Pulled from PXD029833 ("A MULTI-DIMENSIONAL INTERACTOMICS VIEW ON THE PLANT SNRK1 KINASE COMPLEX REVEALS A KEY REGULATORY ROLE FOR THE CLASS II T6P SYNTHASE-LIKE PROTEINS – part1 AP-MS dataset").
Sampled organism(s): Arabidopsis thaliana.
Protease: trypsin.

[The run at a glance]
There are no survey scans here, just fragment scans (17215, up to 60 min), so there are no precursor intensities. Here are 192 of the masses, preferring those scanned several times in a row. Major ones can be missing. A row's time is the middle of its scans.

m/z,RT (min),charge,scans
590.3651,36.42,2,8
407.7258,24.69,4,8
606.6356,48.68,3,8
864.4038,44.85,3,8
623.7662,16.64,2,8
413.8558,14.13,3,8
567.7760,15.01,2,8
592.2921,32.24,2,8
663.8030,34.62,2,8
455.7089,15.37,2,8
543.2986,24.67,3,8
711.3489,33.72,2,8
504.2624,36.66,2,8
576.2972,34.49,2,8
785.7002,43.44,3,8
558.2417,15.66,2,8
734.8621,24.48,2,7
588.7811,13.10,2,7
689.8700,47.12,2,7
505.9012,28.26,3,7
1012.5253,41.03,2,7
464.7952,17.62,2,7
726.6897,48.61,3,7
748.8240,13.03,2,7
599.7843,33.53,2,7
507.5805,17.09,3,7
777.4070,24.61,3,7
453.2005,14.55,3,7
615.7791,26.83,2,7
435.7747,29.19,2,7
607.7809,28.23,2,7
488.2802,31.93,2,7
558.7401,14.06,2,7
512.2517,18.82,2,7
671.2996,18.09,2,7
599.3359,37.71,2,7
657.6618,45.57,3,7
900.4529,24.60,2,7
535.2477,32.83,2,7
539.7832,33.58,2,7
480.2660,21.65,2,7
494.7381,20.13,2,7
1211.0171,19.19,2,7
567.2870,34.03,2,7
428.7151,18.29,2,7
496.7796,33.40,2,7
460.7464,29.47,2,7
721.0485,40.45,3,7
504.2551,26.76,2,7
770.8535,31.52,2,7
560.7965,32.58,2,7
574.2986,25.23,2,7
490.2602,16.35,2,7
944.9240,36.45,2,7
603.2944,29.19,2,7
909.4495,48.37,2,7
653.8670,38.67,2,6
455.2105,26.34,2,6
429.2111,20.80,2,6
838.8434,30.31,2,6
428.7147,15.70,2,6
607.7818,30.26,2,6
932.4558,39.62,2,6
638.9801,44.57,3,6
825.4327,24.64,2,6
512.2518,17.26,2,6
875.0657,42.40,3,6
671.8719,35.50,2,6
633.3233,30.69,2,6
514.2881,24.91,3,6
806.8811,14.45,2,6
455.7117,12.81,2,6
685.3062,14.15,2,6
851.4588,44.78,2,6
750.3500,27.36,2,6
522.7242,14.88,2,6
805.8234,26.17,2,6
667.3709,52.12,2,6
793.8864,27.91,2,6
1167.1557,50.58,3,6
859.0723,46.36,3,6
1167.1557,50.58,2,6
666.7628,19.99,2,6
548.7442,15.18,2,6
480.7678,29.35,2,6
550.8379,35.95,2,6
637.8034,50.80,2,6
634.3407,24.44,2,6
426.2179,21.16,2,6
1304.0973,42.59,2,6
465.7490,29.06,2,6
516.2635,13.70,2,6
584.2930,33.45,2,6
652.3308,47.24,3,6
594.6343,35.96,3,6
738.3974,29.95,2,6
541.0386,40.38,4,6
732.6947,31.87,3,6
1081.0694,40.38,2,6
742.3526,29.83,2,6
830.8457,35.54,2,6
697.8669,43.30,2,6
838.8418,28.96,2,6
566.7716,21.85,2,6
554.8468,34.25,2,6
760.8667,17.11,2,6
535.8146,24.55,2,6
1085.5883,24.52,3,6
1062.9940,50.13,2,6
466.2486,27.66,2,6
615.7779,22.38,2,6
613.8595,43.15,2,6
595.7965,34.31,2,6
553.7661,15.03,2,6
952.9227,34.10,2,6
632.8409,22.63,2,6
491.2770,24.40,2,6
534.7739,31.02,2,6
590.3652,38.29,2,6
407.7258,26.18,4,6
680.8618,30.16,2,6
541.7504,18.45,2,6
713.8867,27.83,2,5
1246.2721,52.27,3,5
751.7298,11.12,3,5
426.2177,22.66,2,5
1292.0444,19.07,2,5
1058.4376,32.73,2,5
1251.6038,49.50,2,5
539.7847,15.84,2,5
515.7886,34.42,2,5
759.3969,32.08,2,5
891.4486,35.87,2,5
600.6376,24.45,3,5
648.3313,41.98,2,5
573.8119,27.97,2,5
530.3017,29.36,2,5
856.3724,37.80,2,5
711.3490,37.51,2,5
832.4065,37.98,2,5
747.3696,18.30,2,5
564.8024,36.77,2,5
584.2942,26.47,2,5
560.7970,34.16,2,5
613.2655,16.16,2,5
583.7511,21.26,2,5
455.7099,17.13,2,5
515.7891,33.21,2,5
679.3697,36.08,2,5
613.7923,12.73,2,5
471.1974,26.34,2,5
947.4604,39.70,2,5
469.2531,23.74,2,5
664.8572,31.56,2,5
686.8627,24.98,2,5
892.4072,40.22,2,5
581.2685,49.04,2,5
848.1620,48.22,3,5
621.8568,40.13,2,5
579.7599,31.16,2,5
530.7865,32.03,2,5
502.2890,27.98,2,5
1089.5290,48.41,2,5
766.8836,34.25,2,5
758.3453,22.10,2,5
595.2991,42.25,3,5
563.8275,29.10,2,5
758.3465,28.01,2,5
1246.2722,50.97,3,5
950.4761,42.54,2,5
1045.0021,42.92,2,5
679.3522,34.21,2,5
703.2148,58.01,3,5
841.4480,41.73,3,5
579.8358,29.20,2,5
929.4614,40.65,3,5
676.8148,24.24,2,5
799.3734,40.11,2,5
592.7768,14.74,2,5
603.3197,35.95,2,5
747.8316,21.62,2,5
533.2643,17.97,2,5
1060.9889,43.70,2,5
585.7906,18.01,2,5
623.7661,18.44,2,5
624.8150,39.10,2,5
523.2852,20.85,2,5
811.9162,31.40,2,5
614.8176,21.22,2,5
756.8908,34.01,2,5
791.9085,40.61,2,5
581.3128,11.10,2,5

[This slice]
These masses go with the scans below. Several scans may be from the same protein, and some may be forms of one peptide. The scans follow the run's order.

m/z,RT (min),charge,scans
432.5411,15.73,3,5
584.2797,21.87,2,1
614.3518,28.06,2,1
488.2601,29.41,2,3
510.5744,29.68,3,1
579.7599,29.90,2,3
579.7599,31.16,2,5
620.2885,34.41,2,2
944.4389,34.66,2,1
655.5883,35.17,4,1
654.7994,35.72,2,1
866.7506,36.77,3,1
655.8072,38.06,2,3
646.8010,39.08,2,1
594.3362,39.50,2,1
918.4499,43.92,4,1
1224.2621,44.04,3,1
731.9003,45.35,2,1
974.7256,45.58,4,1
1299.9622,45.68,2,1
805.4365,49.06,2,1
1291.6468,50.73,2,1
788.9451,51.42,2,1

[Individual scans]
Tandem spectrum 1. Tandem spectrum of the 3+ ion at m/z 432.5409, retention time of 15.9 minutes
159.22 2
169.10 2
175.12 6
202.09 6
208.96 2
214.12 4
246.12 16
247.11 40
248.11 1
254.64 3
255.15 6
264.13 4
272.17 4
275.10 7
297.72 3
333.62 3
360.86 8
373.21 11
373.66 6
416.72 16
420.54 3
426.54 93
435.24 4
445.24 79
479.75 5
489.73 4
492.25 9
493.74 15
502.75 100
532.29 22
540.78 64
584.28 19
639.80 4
Proposed peptide: QYDGSGRPYPR [0.99]
Protein: Sucrose nonfermenting 4-like protein (SNF4, Q944A6)
Annotation: y9^2 = 502.75 | prec-H2O^3 = 426.54 | y8^2 = 445.24 | y4 = 532.29 | y10^2 = 584.28 | y7^2 = 416.72 | y9-H2O^2 = 493.74 | y6^2 = 373.21 | b2-NH3 = 275.10 | y1 = 175.12 | y2-NH3 = 255.15 | b7-H2O^2 = 373.66 | a2 = 264.13 | y3 = 435.24 | y2 = 272.17

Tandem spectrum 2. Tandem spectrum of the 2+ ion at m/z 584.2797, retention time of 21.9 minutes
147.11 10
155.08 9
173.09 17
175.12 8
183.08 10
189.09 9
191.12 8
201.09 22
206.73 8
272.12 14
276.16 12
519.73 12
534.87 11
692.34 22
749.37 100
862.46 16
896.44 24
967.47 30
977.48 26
Proposed peptide: EAAFGSVETEK [0.99]
Protein: Double-stranded RNA-binding protein 1 (DRB1, O04492)
Annotation: y7 = 749.37 | y9 = 967.47 | y8 = 896.44 | b2 = 201.09 | y6 = 692.34 | a2 = 173.09 | b3 = 272.12 | y2 = 276.16 | y1 = 147.11 | b2-H2O = 183.08

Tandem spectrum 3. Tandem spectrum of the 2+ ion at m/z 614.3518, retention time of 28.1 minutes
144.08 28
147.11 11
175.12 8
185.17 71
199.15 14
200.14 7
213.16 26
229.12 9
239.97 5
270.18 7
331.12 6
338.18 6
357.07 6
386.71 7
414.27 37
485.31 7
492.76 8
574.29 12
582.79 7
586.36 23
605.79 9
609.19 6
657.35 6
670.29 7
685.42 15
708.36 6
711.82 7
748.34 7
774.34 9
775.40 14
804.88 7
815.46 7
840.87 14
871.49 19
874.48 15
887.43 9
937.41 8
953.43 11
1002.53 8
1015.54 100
Proposed peptide: LVGSGEVTAPAVK [0.99]
Protein: AT-rich interactive domain-containing protein 6 (ARID6, C0SUW7)
Annotation: y11 = 1015.54 | a2 = 185.17 | y4 = 414.27 | b2 = 213.16 | y6 = 586.36 | y9 = 871.49 | y7 = 685.42 | y1 = 147.11 | EV internal = 229.12 | y5 = 485.31 | b3 = 270.18 | GSGE internal = 331.12

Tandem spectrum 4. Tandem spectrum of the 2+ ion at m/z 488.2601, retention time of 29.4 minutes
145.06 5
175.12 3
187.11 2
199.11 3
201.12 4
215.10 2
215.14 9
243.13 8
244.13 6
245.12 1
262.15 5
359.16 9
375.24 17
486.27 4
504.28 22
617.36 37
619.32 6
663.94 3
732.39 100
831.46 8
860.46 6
Proposed peptide: SGVDLELSR [0.99]
Protein: Sucrose nonfermenting 4-like protein (SNF4, Q944A6)
Annotation: y6 = 732.39 | y5 = 617.36 | y4 = 504.28 | y3 = 375.24 | b4 = 359.16 | LE-CO internal = 215.14 | y7 = 831.46 | LE internal = 243.13 | b3 = 244.13 | y2 = 262.15 | b2 = 145.06 | LS internal = 201.12 | y4-H2O = 486.27 | y1 = 175.12 | VD internal = 215.10 | VD-CO internal = 187.11 | y2-NH3 = 245.12

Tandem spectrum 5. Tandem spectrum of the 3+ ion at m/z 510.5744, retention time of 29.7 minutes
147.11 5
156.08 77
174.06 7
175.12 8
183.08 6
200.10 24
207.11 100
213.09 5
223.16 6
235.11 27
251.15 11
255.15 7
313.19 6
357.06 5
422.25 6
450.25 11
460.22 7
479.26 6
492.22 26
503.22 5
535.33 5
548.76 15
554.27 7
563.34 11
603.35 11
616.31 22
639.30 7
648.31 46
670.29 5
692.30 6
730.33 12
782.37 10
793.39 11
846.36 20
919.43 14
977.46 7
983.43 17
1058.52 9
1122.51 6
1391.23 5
Proposed peptide: AYAQIHLDDM(ox)TVH [0.99]
Protein: Sucrose nonfermenting 4-like protein (SNF4, Q944A6)
Annotation: a2 = 207.11 | y1 = 156.08 | y11^2 = 648.31 | b2 = 235.11 | y8^2 = 492.22 | AQ internal = 200.10 | y11-CH4SO^2 = 616.31 | y7 = 846.36 | y8 = 983.43 | y9^2 = 548.76 | y8-CH4SO = 919.43 | IH internal = 251.15 | AQIH internal = 450.25 | y8-CH4SO^2 = 460.22 | y2 = 255.15 | y11-H2O^2 = 639.30 | IH-CO internal = 223.16 | AQI internal = 313.19 | IHLD internal = 479.26 | y4 = 503.22

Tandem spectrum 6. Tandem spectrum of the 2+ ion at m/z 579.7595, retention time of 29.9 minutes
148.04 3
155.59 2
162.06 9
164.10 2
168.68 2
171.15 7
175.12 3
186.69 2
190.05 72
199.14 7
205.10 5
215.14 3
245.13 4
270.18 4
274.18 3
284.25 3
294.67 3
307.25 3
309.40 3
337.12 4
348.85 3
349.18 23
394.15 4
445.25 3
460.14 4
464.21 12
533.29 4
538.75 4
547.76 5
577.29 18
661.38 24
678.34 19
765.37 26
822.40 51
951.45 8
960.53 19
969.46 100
Proposed peptide: (ac)-M(ox)FGSTLDSSR [0.99]
Protein: Sucrose nonfermenting 4-like protein (SNF4, Q944A6)
Annotation: y9 = 969.46 | b1 = 190.05 | y8 = 822.40 | y7 = 765.37 | y3 = 349.18 | y6 = 678.34 | y5 = 577.29 | y4 = 464.21 | a1 = 162.06 | y9-H2O = 951.45 | prec-CH4SO^2 = 547.76 | FG internal = 205.10 | b2 = 337.12 | b3 = 394.15 | y1 = 175.12 | TL internal = 215.14

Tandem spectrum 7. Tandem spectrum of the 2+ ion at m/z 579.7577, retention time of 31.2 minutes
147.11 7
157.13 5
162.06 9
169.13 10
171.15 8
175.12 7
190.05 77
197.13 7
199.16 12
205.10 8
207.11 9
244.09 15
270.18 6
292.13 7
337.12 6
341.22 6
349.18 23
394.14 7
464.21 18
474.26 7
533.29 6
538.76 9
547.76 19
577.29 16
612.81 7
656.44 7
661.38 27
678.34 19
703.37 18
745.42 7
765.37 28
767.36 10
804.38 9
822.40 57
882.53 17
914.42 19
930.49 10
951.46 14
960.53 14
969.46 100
The same precursor as scan 6. The peaks in common include that scan's y1, y3, y4, y5, y6, y7, y8 and y9.
Proposed peptide: (ac)-M(ox)FGSTLDSSR [0.99]
Protein: Sucrose nonfermenting 4-like protein (SNF4, Q944A6)
Annotation: y9 = 969.46 | b1 = 190.05 | y8 = 822.40 | y7 = 765.37 | y3 = 349.18 | y6 = 678.34 | prec-CH4SO^2 = 547.76 | y4 = 464.21 | y5 = 577.29 | y9-H2O = 951.46 | a1 = 162.06 | y8-H2O = 804.38 | FG internal = 205.10 | FGS internal = 292.13 | y1 = 175.12 | b3 = 394.14 | b2 = 337.12

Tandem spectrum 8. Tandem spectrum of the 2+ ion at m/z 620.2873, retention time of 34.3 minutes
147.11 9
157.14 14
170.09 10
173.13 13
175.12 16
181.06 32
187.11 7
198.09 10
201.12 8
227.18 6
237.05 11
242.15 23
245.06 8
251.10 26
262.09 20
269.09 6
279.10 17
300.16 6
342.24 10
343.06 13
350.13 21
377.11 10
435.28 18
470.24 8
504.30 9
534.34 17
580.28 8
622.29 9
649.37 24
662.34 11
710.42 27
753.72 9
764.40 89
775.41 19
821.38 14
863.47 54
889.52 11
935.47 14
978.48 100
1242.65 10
Proposed peptide: NM(ox)DVDDVFLR [0.99]
Protein: Sucrose nonfermenting 4-like protein (SNF4, Q944A6)
Annotation: y8 = 978.48 | y6 = 764.40 | y7 = 863.47 | y5 = 649.37 | b2 = 262.09 | y3 = 435.28 | y4 = 534.34 | y1 = 175.12 | b2-CH4SO = 198.09 | b3 = 377.11 | b2-NH3 = 245.06

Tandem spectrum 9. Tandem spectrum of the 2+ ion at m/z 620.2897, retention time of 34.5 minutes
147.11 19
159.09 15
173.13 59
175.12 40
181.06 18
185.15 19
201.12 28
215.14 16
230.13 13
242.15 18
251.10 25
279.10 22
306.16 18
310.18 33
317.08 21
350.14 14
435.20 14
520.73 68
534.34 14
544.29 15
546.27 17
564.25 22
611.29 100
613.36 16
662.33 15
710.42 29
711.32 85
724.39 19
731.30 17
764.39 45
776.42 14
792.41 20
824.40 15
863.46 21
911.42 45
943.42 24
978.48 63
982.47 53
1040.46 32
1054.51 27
Proposed peptide: QEASLFEEMR [0.99]
Protein: Signal recognition particle subunit SRP54 3 (SRP-54C, P49967)
Annotation: prec-H2O^2 = 611.29 | y5 = 711.32 | y8 = 982.47 | y7 = 911.42 | y1 = 175.12 | y4 = 564.25 | y2 = 306.16 | y6 = 824.40 | y3 = 435.20

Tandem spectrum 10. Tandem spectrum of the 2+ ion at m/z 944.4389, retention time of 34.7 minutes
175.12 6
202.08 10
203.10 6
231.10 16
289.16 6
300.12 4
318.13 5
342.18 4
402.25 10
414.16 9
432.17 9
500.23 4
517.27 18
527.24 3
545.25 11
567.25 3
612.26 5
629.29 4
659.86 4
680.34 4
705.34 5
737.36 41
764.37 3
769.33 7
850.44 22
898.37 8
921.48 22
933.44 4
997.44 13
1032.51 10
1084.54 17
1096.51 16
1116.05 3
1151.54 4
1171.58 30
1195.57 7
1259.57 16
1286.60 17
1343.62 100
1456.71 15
Proposed peptide: TESNIGDSYALGYDINR [0.99]
Protein: F-box/kelch-repeat protein At1g24800 (At1g24800, P0DI02)
Annotation: y12 = 1343.62 | y6 = 737.36 | y10 = 1171.58 | y8 = 921.48 | y7 = 850.44 | y4 = 517.27 | y11 = 1286.60 | y9 = 1084.54 | b2 = 231.10 | y13 = 1456.71 | b5 = 545.25 | y3 = 402.25 | SN internal = 202.08 | b4 = 432.17 | b4-H2O = 414.16 | a2 = 203.10 | y1 = 175.12 | y2 = 289.16 | b3 = 318.13 | y5 = 680.34 | b11 = 1151.54 | b3-H2O = 300.12 | b5-H2O = 527.24

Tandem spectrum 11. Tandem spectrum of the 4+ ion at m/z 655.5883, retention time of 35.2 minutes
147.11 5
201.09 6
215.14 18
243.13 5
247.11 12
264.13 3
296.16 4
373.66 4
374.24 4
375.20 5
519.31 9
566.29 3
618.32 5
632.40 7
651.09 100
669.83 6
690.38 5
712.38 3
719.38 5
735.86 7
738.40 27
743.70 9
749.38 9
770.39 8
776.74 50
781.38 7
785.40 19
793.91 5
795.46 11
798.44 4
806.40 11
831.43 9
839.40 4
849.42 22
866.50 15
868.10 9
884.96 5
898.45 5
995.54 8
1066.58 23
Proposed peptide: QYDGSGRPYPRPLVQVGPYDNLK [0.90]
Protein: Sucrose nonfermenting 4-like protein (SNF4, Q944A6)
Annotation: prec-H2O^4 = 651.09 | y21^3 = 776.74 | y20^3 = 738.40 | b15-NH3^2 = 849.42 | b14-NH3^2 = 785.40 | y7 = 806.40 | y6 = 749.38 | b13-NH3^2 = 735.86 | y6^2 = 375.20 | y1 = 147.11 | y18^3 = 690.38 | b14^2 = 793.91 | b7-H2O^2 = 373.66 | y14^2 = 798.44 | y3 = 374.24 | a2 = 264.13
Likely also present: EIAEAYLGTTIK (2+, m/z 654.86): b2 = 243.13 | y5 = 519.31 | y6 = 632.40 | y7 = 795.46 | y8 = 866.50 | y9 = 995.54 | y10 = 1066.58

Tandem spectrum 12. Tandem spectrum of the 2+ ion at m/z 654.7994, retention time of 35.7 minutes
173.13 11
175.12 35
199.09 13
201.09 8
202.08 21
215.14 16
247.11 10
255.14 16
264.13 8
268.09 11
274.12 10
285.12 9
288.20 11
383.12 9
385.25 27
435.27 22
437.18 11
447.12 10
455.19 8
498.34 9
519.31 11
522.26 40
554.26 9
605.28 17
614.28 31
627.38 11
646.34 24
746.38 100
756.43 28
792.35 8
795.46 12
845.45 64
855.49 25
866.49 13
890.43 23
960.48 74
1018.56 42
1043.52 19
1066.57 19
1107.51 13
Proposed peptide: SNM(ox)DVD(-h2o)DVFLR [0.45] / SNM(ox)DVDD(-h2o)VFLR [0.45]
Protein: Sucrose nonfermenting 4-like protein (SNF4, Q944A6)
Annotation under the best match: y6 = 746.38 | y8 = 960.48 | y7 = 845.45 | y9-CH4SO^2 = 522.26 | y1 = 175.12 | y3 = 435.27 | b2 = 202.08 | y9-CH4SO = 1043.52 | y9 = 1107.51 | y2 = 288.20 | b4-NH3 = 447.12 | y9^2 = 554.26 | b3-CH4SO = 285.12

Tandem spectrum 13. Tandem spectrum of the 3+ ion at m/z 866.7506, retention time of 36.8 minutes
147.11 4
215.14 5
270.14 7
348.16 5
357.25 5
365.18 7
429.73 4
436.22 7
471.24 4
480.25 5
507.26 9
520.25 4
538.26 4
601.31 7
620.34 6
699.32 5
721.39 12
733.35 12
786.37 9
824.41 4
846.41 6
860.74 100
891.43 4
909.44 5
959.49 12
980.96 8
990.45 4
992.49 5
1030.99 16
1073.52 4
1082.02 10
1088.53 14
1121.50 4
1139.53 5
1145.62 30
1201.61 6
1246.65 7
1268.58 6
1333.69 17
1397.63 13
Proposed peptide: ELGTHGSNLTEEELETHTIAAW(diox)K [0.90]
Protein: Sucrose nonfermenting 4-like protein (SNF4, Q944A6)
Annotation: prec-H2O^3 = 860.74 | y18^2 = 1030.99 | y9 = 1088.53 | b13 = 1397.63 | y8 = 959.49 | y6 = 721.39 | b20^2 = 1082.02 | y13-NH3^2 = 786.37 | y4 = 507.26 | b18-H2O^2 = 980.96 | y10^2 = 601.31 | y3 = 436.22 | y2 = 365.18 | y10 = 1201.61 | b12 = 1268.58 | y5 = 620.34 | y8^2 = 480.25 | y2-NH3 = 348.16 | b10-H2O = 992.49 | b11 = 1139.53 | b9 = 909.44 | b13^2 = 699.32 | a2 = 215.14 | b9-H2O = 891.43 | y1 = 147.11 | y7^2 = 429.73 | b5 = 538.26 | b20-NH3^2 = 1073.52 | b11-H2O = 1121.50 | y8-H2O^2 = 471.24 | b5-H2O = 520.25

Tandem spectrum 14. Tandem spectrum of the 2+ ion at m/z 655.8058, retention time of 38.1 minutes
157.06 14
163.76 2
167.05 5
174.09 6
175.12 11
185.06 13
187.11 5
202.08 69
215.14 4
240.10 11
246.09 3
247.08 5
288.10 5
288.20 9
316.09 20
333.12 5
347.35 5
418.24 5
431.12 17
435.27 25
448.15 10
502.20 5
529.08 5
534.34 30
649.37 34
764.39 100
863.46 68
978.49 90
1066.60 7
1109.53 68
Compared with scan 8, this peptide measures about 71.04 Da heavier. Recurring here: scan 8's y1, y3, y4, y5, y6, y7 and y8. Shifted by that mass: scan 8's b2 to 333.12 (b3 here), b3 to 448.15 (b4 here).
Proposed peptide: SNMDVDDVFLR [0.99]
Protein: Sucrose nonfermenting 4-like protein (SNF4, Q944A6)
Annotation: y6 = 764.39 | y8 = 978.49 | b2 = 202.08 | y7 = 863.46 | y9 = 1109.53 | y5 = 649.37 | y4 = 534.34 | y3 = 435.27 | b3-NH3 = 316.09 | b4-NH3 = 431.12 | b2-NH3 = 185.06 | y1 = 175.12 | b4 = 448.15 | y2 = 288.20 | a2 = 174.09 | MD internal = 247.08 | b3 = 333.12 | y3-NH3 = 418.24 | NM internal = 246.09

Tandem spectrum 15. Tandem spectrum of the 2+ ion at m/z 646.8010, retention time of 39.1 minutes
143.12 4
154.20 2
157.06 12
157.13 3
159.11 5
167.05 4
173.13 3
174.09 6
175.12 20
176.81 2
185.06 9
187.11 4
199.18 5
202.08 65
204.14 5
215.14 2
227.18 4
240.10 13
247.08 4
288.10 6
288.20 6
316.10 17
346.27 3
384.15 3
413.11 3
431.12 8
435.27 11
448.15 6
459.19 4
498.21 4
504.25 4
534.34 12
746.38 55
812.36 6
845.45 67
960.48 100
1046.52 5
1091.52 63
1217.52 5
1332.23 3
Proposed peptide: SNMDVD(-h2o)DVFLR [0.45] / SNMDVDD(-h2o)VFLR [0.45]
Protein: Sucrose nonfermenting 4-like protein (SNF4, Q944A6)
Annotation under the best match: y8 = 960.48 | y7 = 845.45 | b2 = 202.08 | y9 = 1091.52 | y6 = 746.38 | y1 = 175.12 | b3-NH3 = 316.10 | y4 = 534.34 | y3 = 435.27 | b2-NH3 = 185.06 | b4-NH3 = 431.12 | a2 = 174.09 | y2 = 288.20 | b4 = 448.15 | MD internal = 247.08 | D(-h2o)DVF internal = 459.19

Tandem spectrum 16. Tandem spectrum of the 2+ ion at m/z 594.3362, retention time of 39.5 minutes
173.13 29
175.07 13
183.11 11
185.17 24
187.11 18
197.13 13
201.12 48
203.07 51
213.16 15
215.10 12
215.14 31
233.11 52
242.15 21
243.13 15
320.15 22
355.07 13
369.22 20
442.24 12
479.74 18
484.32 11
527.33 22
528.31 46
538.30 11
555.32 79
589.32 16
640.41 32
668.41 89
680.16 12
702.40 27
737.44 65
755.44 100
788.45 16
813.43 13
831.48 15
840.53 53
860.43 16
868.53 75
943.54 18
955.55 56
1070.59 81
Proposed peptide: RVEGIISLSDV [0.99]
Protein: Sucrose nonfermenting 4-like protein (SNF4, Q944A6)
Annotation: b7 = 755.44 | b6 = 668.41 | b10 = 1070.59 | b5 = 555.32 | b8 = 868.53 | b7-H2O = 737.44 | b9 = 955.55 | a8 = 840.53 | y2 = 233.11 | SD internal = 203.07 | IS internal = 201.12 | a6 = 640.41 | IS-CO internal = 173.13 | a5 = 527.33 | y3 = 320.15 | b7-H2O^2 = 369.22 | SD-CO internal = 175.07 | b4 = 442.24 | y2-H2O = 215.10 | IS-H2O internal = 183.11 | b5-NH3 = 538.30

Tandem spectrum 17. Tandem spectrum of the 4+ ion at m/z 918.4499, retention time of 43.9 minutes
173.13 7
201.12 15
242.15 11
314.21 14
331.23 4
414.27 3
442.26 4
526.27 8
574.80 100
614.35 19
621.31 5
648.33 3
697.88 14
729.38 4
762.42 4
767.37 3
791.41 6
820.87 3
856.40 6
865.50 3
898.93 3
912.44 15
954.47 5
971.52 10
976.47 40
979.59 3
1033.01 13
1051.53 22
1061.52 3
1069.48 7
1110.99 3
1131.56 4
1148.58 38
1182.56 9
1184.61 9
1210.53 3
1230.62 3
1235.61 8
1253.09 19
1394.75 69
Proposed peptide: AYAQIHLDDM(ox)TVHQALQLGQDASPPYGIFNGQR [0.90]
Protein: Sucrose nonfermenting 4-like protein (SNF4, Q944A6)
Annotation: y10^2 = 574.80 | b17^2 = 976.47 | y10 = 1148.58 | y9 = 1051.53 | b23-H2O^2 = 1253.09 | b8 = 912.44 | TV internal = 201.12 | b18^2 = 1033.01 | QI internal = 242.15 | y9^2 = 526.27 | y11 = 1235.61 | TV-CO internal = 173.13 | y7 = 791.41 | y8 = 954.47 | y5 = 621.31 | y10-NH3 = 1131.56 | b19^2 = 1061.52

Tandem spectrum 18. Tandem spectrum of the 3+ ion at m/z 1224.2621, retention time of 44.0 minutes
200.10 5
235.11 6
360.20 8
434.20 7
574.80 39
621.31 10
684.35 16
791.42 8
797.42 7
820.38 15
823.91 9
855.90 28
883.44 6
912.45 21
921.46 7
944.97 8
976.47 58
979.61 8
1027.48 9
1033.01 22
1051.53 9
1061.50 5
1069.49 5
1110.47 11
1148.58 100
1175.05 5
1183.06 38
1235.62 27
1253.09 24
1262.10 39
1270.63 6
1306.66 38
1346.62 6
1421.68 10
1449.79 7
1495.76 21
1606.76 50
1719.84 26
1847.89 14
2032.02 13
The same neutral mass as scan 17, at another charge and at about the same time. The peaks in common include that scan's b17^2, b18^2, y5, y7, y9, y10, y10^2 and y11.
Proposed peptide: AYAQIHLDDM(ox)TVHQALQLGQDASPPYGIFNGQR [0.99]
Protein: Sucrose nonfermenting 4-like protein (SNF4, Q944A6)
Annotation: y10 = 1148.58 | b17^2 = 976.47 | y15 = 1606.76 | b23^2 = 1262.10 | y10^2 = 574.80 | y12 = 1306.66 | b21^2 = 1183.06 | b15^2 = 855.90 | y11 = 1235.62 | y16 = 1719.84 | b23-H2O^2 = 1253.09 | b18^2 = 1033.01 | b8 = 912.45 | b6 = 684.35 | b14^2 = 820.38 | y17 = 1847.89 | y19 = 2032.02 | y5 = 621.31 | y13 = 1421.68 | y9 = 1051.53 | b9 = 1027.48 | y7 = 791.42 | y3 = 360.20 | b4 = 434.20 | b7 = 797.42 | b2 = 235.11 | AQ internal = 200.10

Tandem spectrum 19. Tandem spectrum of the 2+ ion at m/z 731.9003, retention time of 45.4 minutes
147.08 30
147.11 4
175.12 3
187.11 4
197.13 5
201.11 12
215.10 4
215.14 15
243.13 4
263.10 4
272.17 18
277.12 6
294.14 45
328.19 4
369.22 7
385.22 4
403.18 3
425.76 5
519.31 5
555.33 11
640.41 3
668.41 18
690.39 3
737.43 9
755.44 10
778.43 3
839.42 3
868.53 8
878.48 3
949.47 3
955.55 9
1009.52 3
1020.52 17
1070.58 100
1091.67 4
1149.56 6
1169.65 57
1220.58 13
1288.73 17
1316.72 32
Compared with scan 16, the neutral mass is about 275.13 Da heavier. Shared peaks include that scan's b5, b6, b7, b8, b9 and b10.
Proposed peptide: RVEGIISLSDVFQ [0.99]
Protein: Sucrose nonfermenting 4-like protein (SNF4, Q944A6)
Annotation: b10 = 1070.58 | b11 = 1169.65 | y2 = 294.14 | b12 = 1316.72 | y1 = 147.08 | b6 = 668.41 | a12 = 1288.73 | b5 = 555.33 | b7 = 755.44 | b7-H2O = 737.43 | b9 = 955.55 | b8 = 868.53 | b7-H2O^2 = 369.22 | y2-NH3 = 277.12 | b8-H2O^2 = 425.76 | DV internal = 215.10 | b3 = 385.22 | DV-CO internal = 187.11 | SLSD internal = 403.18

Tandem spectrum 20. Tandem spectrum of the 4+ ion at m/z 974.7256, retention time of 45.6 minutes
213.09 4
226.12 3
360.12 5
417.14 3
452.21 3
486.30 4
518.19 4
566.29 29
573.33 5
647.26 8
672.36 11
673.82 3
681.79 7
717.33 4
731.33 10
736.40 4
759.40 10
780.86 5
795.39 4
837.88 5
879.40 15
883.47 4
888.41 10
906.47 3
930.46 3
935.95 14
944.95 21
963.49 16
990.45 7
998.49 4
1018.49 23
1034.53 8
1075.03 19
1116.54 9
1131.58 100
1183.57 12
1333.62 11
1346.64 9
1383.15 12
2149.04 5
Proposed peptide: HDEHQPFVSGNGGVVNTIFITGPDM(ox)VPAGFSPETLGR [0.99]
Protein: Sucrose nonfermenting 4-like protein (SNF4, Q944A6)
Annotation: y11 = 1131.58 | y11^2 = 566.29 | b19^2 = 1018.49 | b18^2 = 944.95 | b20^2 = 1075.03 | y9 = 963.49 | b17-H2O^2 = 879.40 | b18-H2O^2 = 935.95 | b26^2 = 1383.15 | b25^2 = 1333.62 | y6 = 672.36 | y7 = 759.40 | b14^2 = 731.33 | b17^2 = 888.41 | b21-H2O^2 = 1116.54 | b5 = 647.26 | y10 = 1034.53 | b13^2 = 681.79 | b8 = 990.45 | b15^2 = 780.86 | b20 = 2149.04 | PDM(ox) internal = 360.12 | b16^2 = 837.88 | y15^2 = 795.39 | PD internal = 213.09 | GPDM(ox) internal = 417.14 | y8 = 906.47 | QP internal = 226.12

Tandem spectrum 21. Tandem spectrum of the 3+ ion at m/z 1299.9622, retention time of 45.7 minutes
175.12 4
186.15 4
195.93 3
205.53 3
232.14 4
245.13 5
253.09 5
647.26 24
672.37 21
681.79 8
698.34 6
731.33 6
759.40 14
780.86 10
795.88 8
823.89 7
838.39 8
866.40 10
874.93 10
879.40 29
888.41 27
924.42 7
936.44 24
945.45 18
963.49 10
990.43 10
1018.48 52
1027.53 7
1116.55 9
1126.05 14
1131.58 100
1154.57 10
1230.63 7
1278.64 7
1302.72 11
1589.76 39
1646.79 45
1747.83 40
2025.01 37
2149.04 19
Proposed peptide: HDEHQPFVSGNGGVVNTIFITGPDM(ox)VPAGFSPETLGR isolated at M+2 [0.95]
Protein: Sucrose nonfermenting 4-like protein (SNF4, Q944A6)
Annotation: y11 = 1131.58 | b19^2 = 1018.48 | y16 = 1646.79 | y17 = 1747.83 | y15 = 1589.76 | b17-H2O^2 = 879.40 | b17^2 = 888.41 | b18-NH3^2 = 936.44 | b5 = 647.26 | y6 = 672.37 | b20 = 2149.04 | y7 = 759.40 | b15^2 = 780.86 | b8 = 990.43 | y9 = 963.49 | b21-H2O^2 = 1116.55 | b13^2 = 681.79 | y16^2 = 823.89 | b14^2 = 731.33 | b2 = 253.09 | y2 = 232.14 | y1 = 175.12

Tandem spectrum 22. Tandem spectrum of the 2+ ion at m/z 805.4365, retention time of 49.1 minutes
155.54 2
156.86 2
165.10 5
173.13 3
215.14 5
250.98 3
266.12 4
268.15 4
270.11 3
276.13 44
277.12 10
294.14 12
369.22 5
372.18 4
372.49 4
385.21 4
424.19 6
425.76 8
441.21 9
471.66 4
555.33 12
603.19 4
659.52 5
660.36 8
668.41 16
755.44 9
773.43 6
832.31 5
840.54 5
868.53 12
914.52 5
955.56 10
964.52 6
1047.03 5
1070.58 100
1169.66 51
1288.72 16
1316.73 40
Relative to scan 19, the neutral mass is about 147.07 Da heavier. Recurring here: scan 19's b5, b6, b7, b8, b9, b10, b11 and b12. Moved by the same mass: scan 19's y1 to 294.14 (y2 here), y2 to 441.21 (y3 here).
Proposed peptide: RVEGIISLSDVFQF [0.99]
Protein: Sucrose nonfermenting 4-like protein (SNF4, Q944A6)
Annotation: b10 = 1070.58 | b11 = 1169.66 | y2-H2O = 276.13 | b12 = 1316.73 | b6 = 668.41 | a12 = 1288.72 | b8 = 868.53 | b5 = 555.33 | y2 = 294.14 | y2-NH3 = 277.12 | b9 = 955.56 | b7 = 755.44 | y3 = 441.21 | b8-H2O^2 = 425.76 | y3-NH3 = 424.19 | b7-H2O^2 = 369.22 | b3 = 385.21

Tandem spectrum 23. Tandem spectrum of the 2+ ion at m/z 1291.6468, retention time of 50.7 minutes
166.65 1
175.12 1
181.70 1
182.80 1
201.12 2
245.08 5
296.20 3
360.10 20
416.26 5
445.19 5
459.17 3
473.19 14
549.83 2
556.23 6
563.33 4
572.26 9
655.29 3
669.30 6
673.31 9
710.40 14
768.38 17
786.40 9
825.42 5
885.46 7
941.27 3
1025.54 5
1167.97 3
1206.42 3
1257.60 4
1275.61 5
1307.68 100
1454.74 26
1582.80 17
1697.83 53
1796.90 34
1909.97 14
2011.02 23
Proposed peptide: DEDIVTLVDQFPGQSIDFFGALR [0.99]
Protein: Ribulose bisphosphate carboxylase/oxygenase activase, chloroplastic (RCA, P10896)
Annotation: y12 = 1307.68 | y15 = 1697.83 | y16 = 1796.90 | y13 = 1454.74 | y18 = 2011.02 | b3 = 360.10 | b7-H2O = 768.38 | y14 = 1582.80 | b4 = 473.19 | y17 = 1909.97 | y6 = 710.40 | b5 = 572.26 | b6 = 673.31 | b7 = 786.40 | b8 = 885.46 | y7 = 825.42 | y4 = 416.26 | y9 = 1025.54 | a4 = 445.19 | b11 = 1275.61 | b2 = 245.08 | y5 = 563.33 | b11-H2O = 1257.60 | b6-H2O = 655.29 | VT internal = 201.12 | y1 = 175.12

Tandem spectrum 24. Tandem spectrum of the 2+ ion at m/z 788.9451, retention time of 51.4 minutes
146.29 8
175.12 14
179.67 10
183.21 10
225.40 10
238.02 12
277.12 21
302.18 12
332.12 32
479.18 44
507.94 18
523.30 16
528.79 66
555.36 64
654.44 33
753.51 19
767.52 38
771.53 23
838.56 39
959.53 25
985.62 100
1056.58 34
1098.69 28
Proposed peptide: DSFEIFALVPGLLR [0.99]
Protein: AT-rich interactive domain-containing protein 6 (ARID6, C0SUW7)
Annotation: y9 = 985.62 | y5 = 555.36 | b4 = 479.18 | y8 = 838.56 | y7 = 767.52 | y6 = 654.44 | b3-H2O = 332.12 | FE internal = 277.12 | y1 = 175.12

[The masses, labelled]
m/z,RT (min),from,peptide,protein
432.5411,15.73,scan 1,QYDGSGRPYPR,SNF4
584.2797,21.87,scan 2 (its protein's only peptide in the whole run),EAAFGSVETEK,DRB1 (rests on one peptide)
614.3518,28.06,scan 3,LVGSGEVTAPAVK,ARID6
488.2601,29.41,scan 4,SGVDLELSR,SNF4
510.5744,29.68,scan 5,AYAQIHLDDM(ox)TVH,SNF4
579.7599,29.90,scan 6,(ac)-M(ox)FGSTLDSSR,SNF4
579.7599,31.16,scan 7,(ac)-M(ox)FGSTLDSSR,SNF4
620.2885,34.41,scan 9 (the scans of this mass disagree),QEASLFEEMR,SRP-54C
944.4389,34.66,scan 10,TESNIGDSYALGYDINR,At1g24800
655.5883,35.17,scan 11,QYDGSGRPYPRPLVQVGPYDNLK,SNF4
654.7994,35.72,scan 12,SNM(ox)DVD(-h2o)DVFLR (site uncertain),SNF4
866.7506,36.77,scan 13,ELGTHGSNLTEEELETHTIAAW(diox)K,SNF4
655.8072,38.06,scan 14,SNMDVDDVFLR,SNF4
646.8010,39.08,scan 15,SNMDVD(-h2o)DVFLR (site uncertain),SNF4
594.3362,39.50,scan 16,RVEGIISLSDV,SNF4
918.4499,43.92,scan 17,AYAQIHLDDM(ox)TVHQALQLGQDASPPYGIFNGQR,SNF4
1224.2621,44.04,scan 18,AYAQIHLDDM(ox)TVHQALQLGQDASPPYGIFNGQR,SNF4
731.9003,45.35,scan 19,RVEGIISLSDVFQ,SNF4
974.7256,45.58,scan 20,HDEHQPFVSGNGGVVNTIFITGPDM(ox)VPAGFSPETLGR,SNF4
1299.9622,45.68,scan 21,HDEHQPFVSGNGGVVNTIFITGPDM(ox)VPAGFSPETLGR isolated at M+2,SNF4
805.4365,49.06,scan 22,RVEGIISLSDVFQF,SNF4
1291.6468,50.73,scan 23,DEDIVTLVDQFPGQSIDFFGALR,RCA
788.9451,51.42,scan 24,DSFEIFALVPGLLR,ARID6

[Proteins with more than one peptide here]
- Scans 1, 4, 5, 6, 7, 8, 11, 12, 13, 14, 15, 16, 17, 18, 19, 20, 21 and 22: 13 peptides of Sucrose nonfermenting 4-like protein (SNF4, Q944A6). These scans cover residues 1-10, 82-129, 142-150, 221-243, 252-274, 404-436 and 470-483 of its 487 residues.
- Scans 3 and 24: 2 peptides of AT-rich interactive domain-containing protein 6 (ARID6, C0SUW7). These scans cover residues 247-259 and 321-334 of its 398 residues.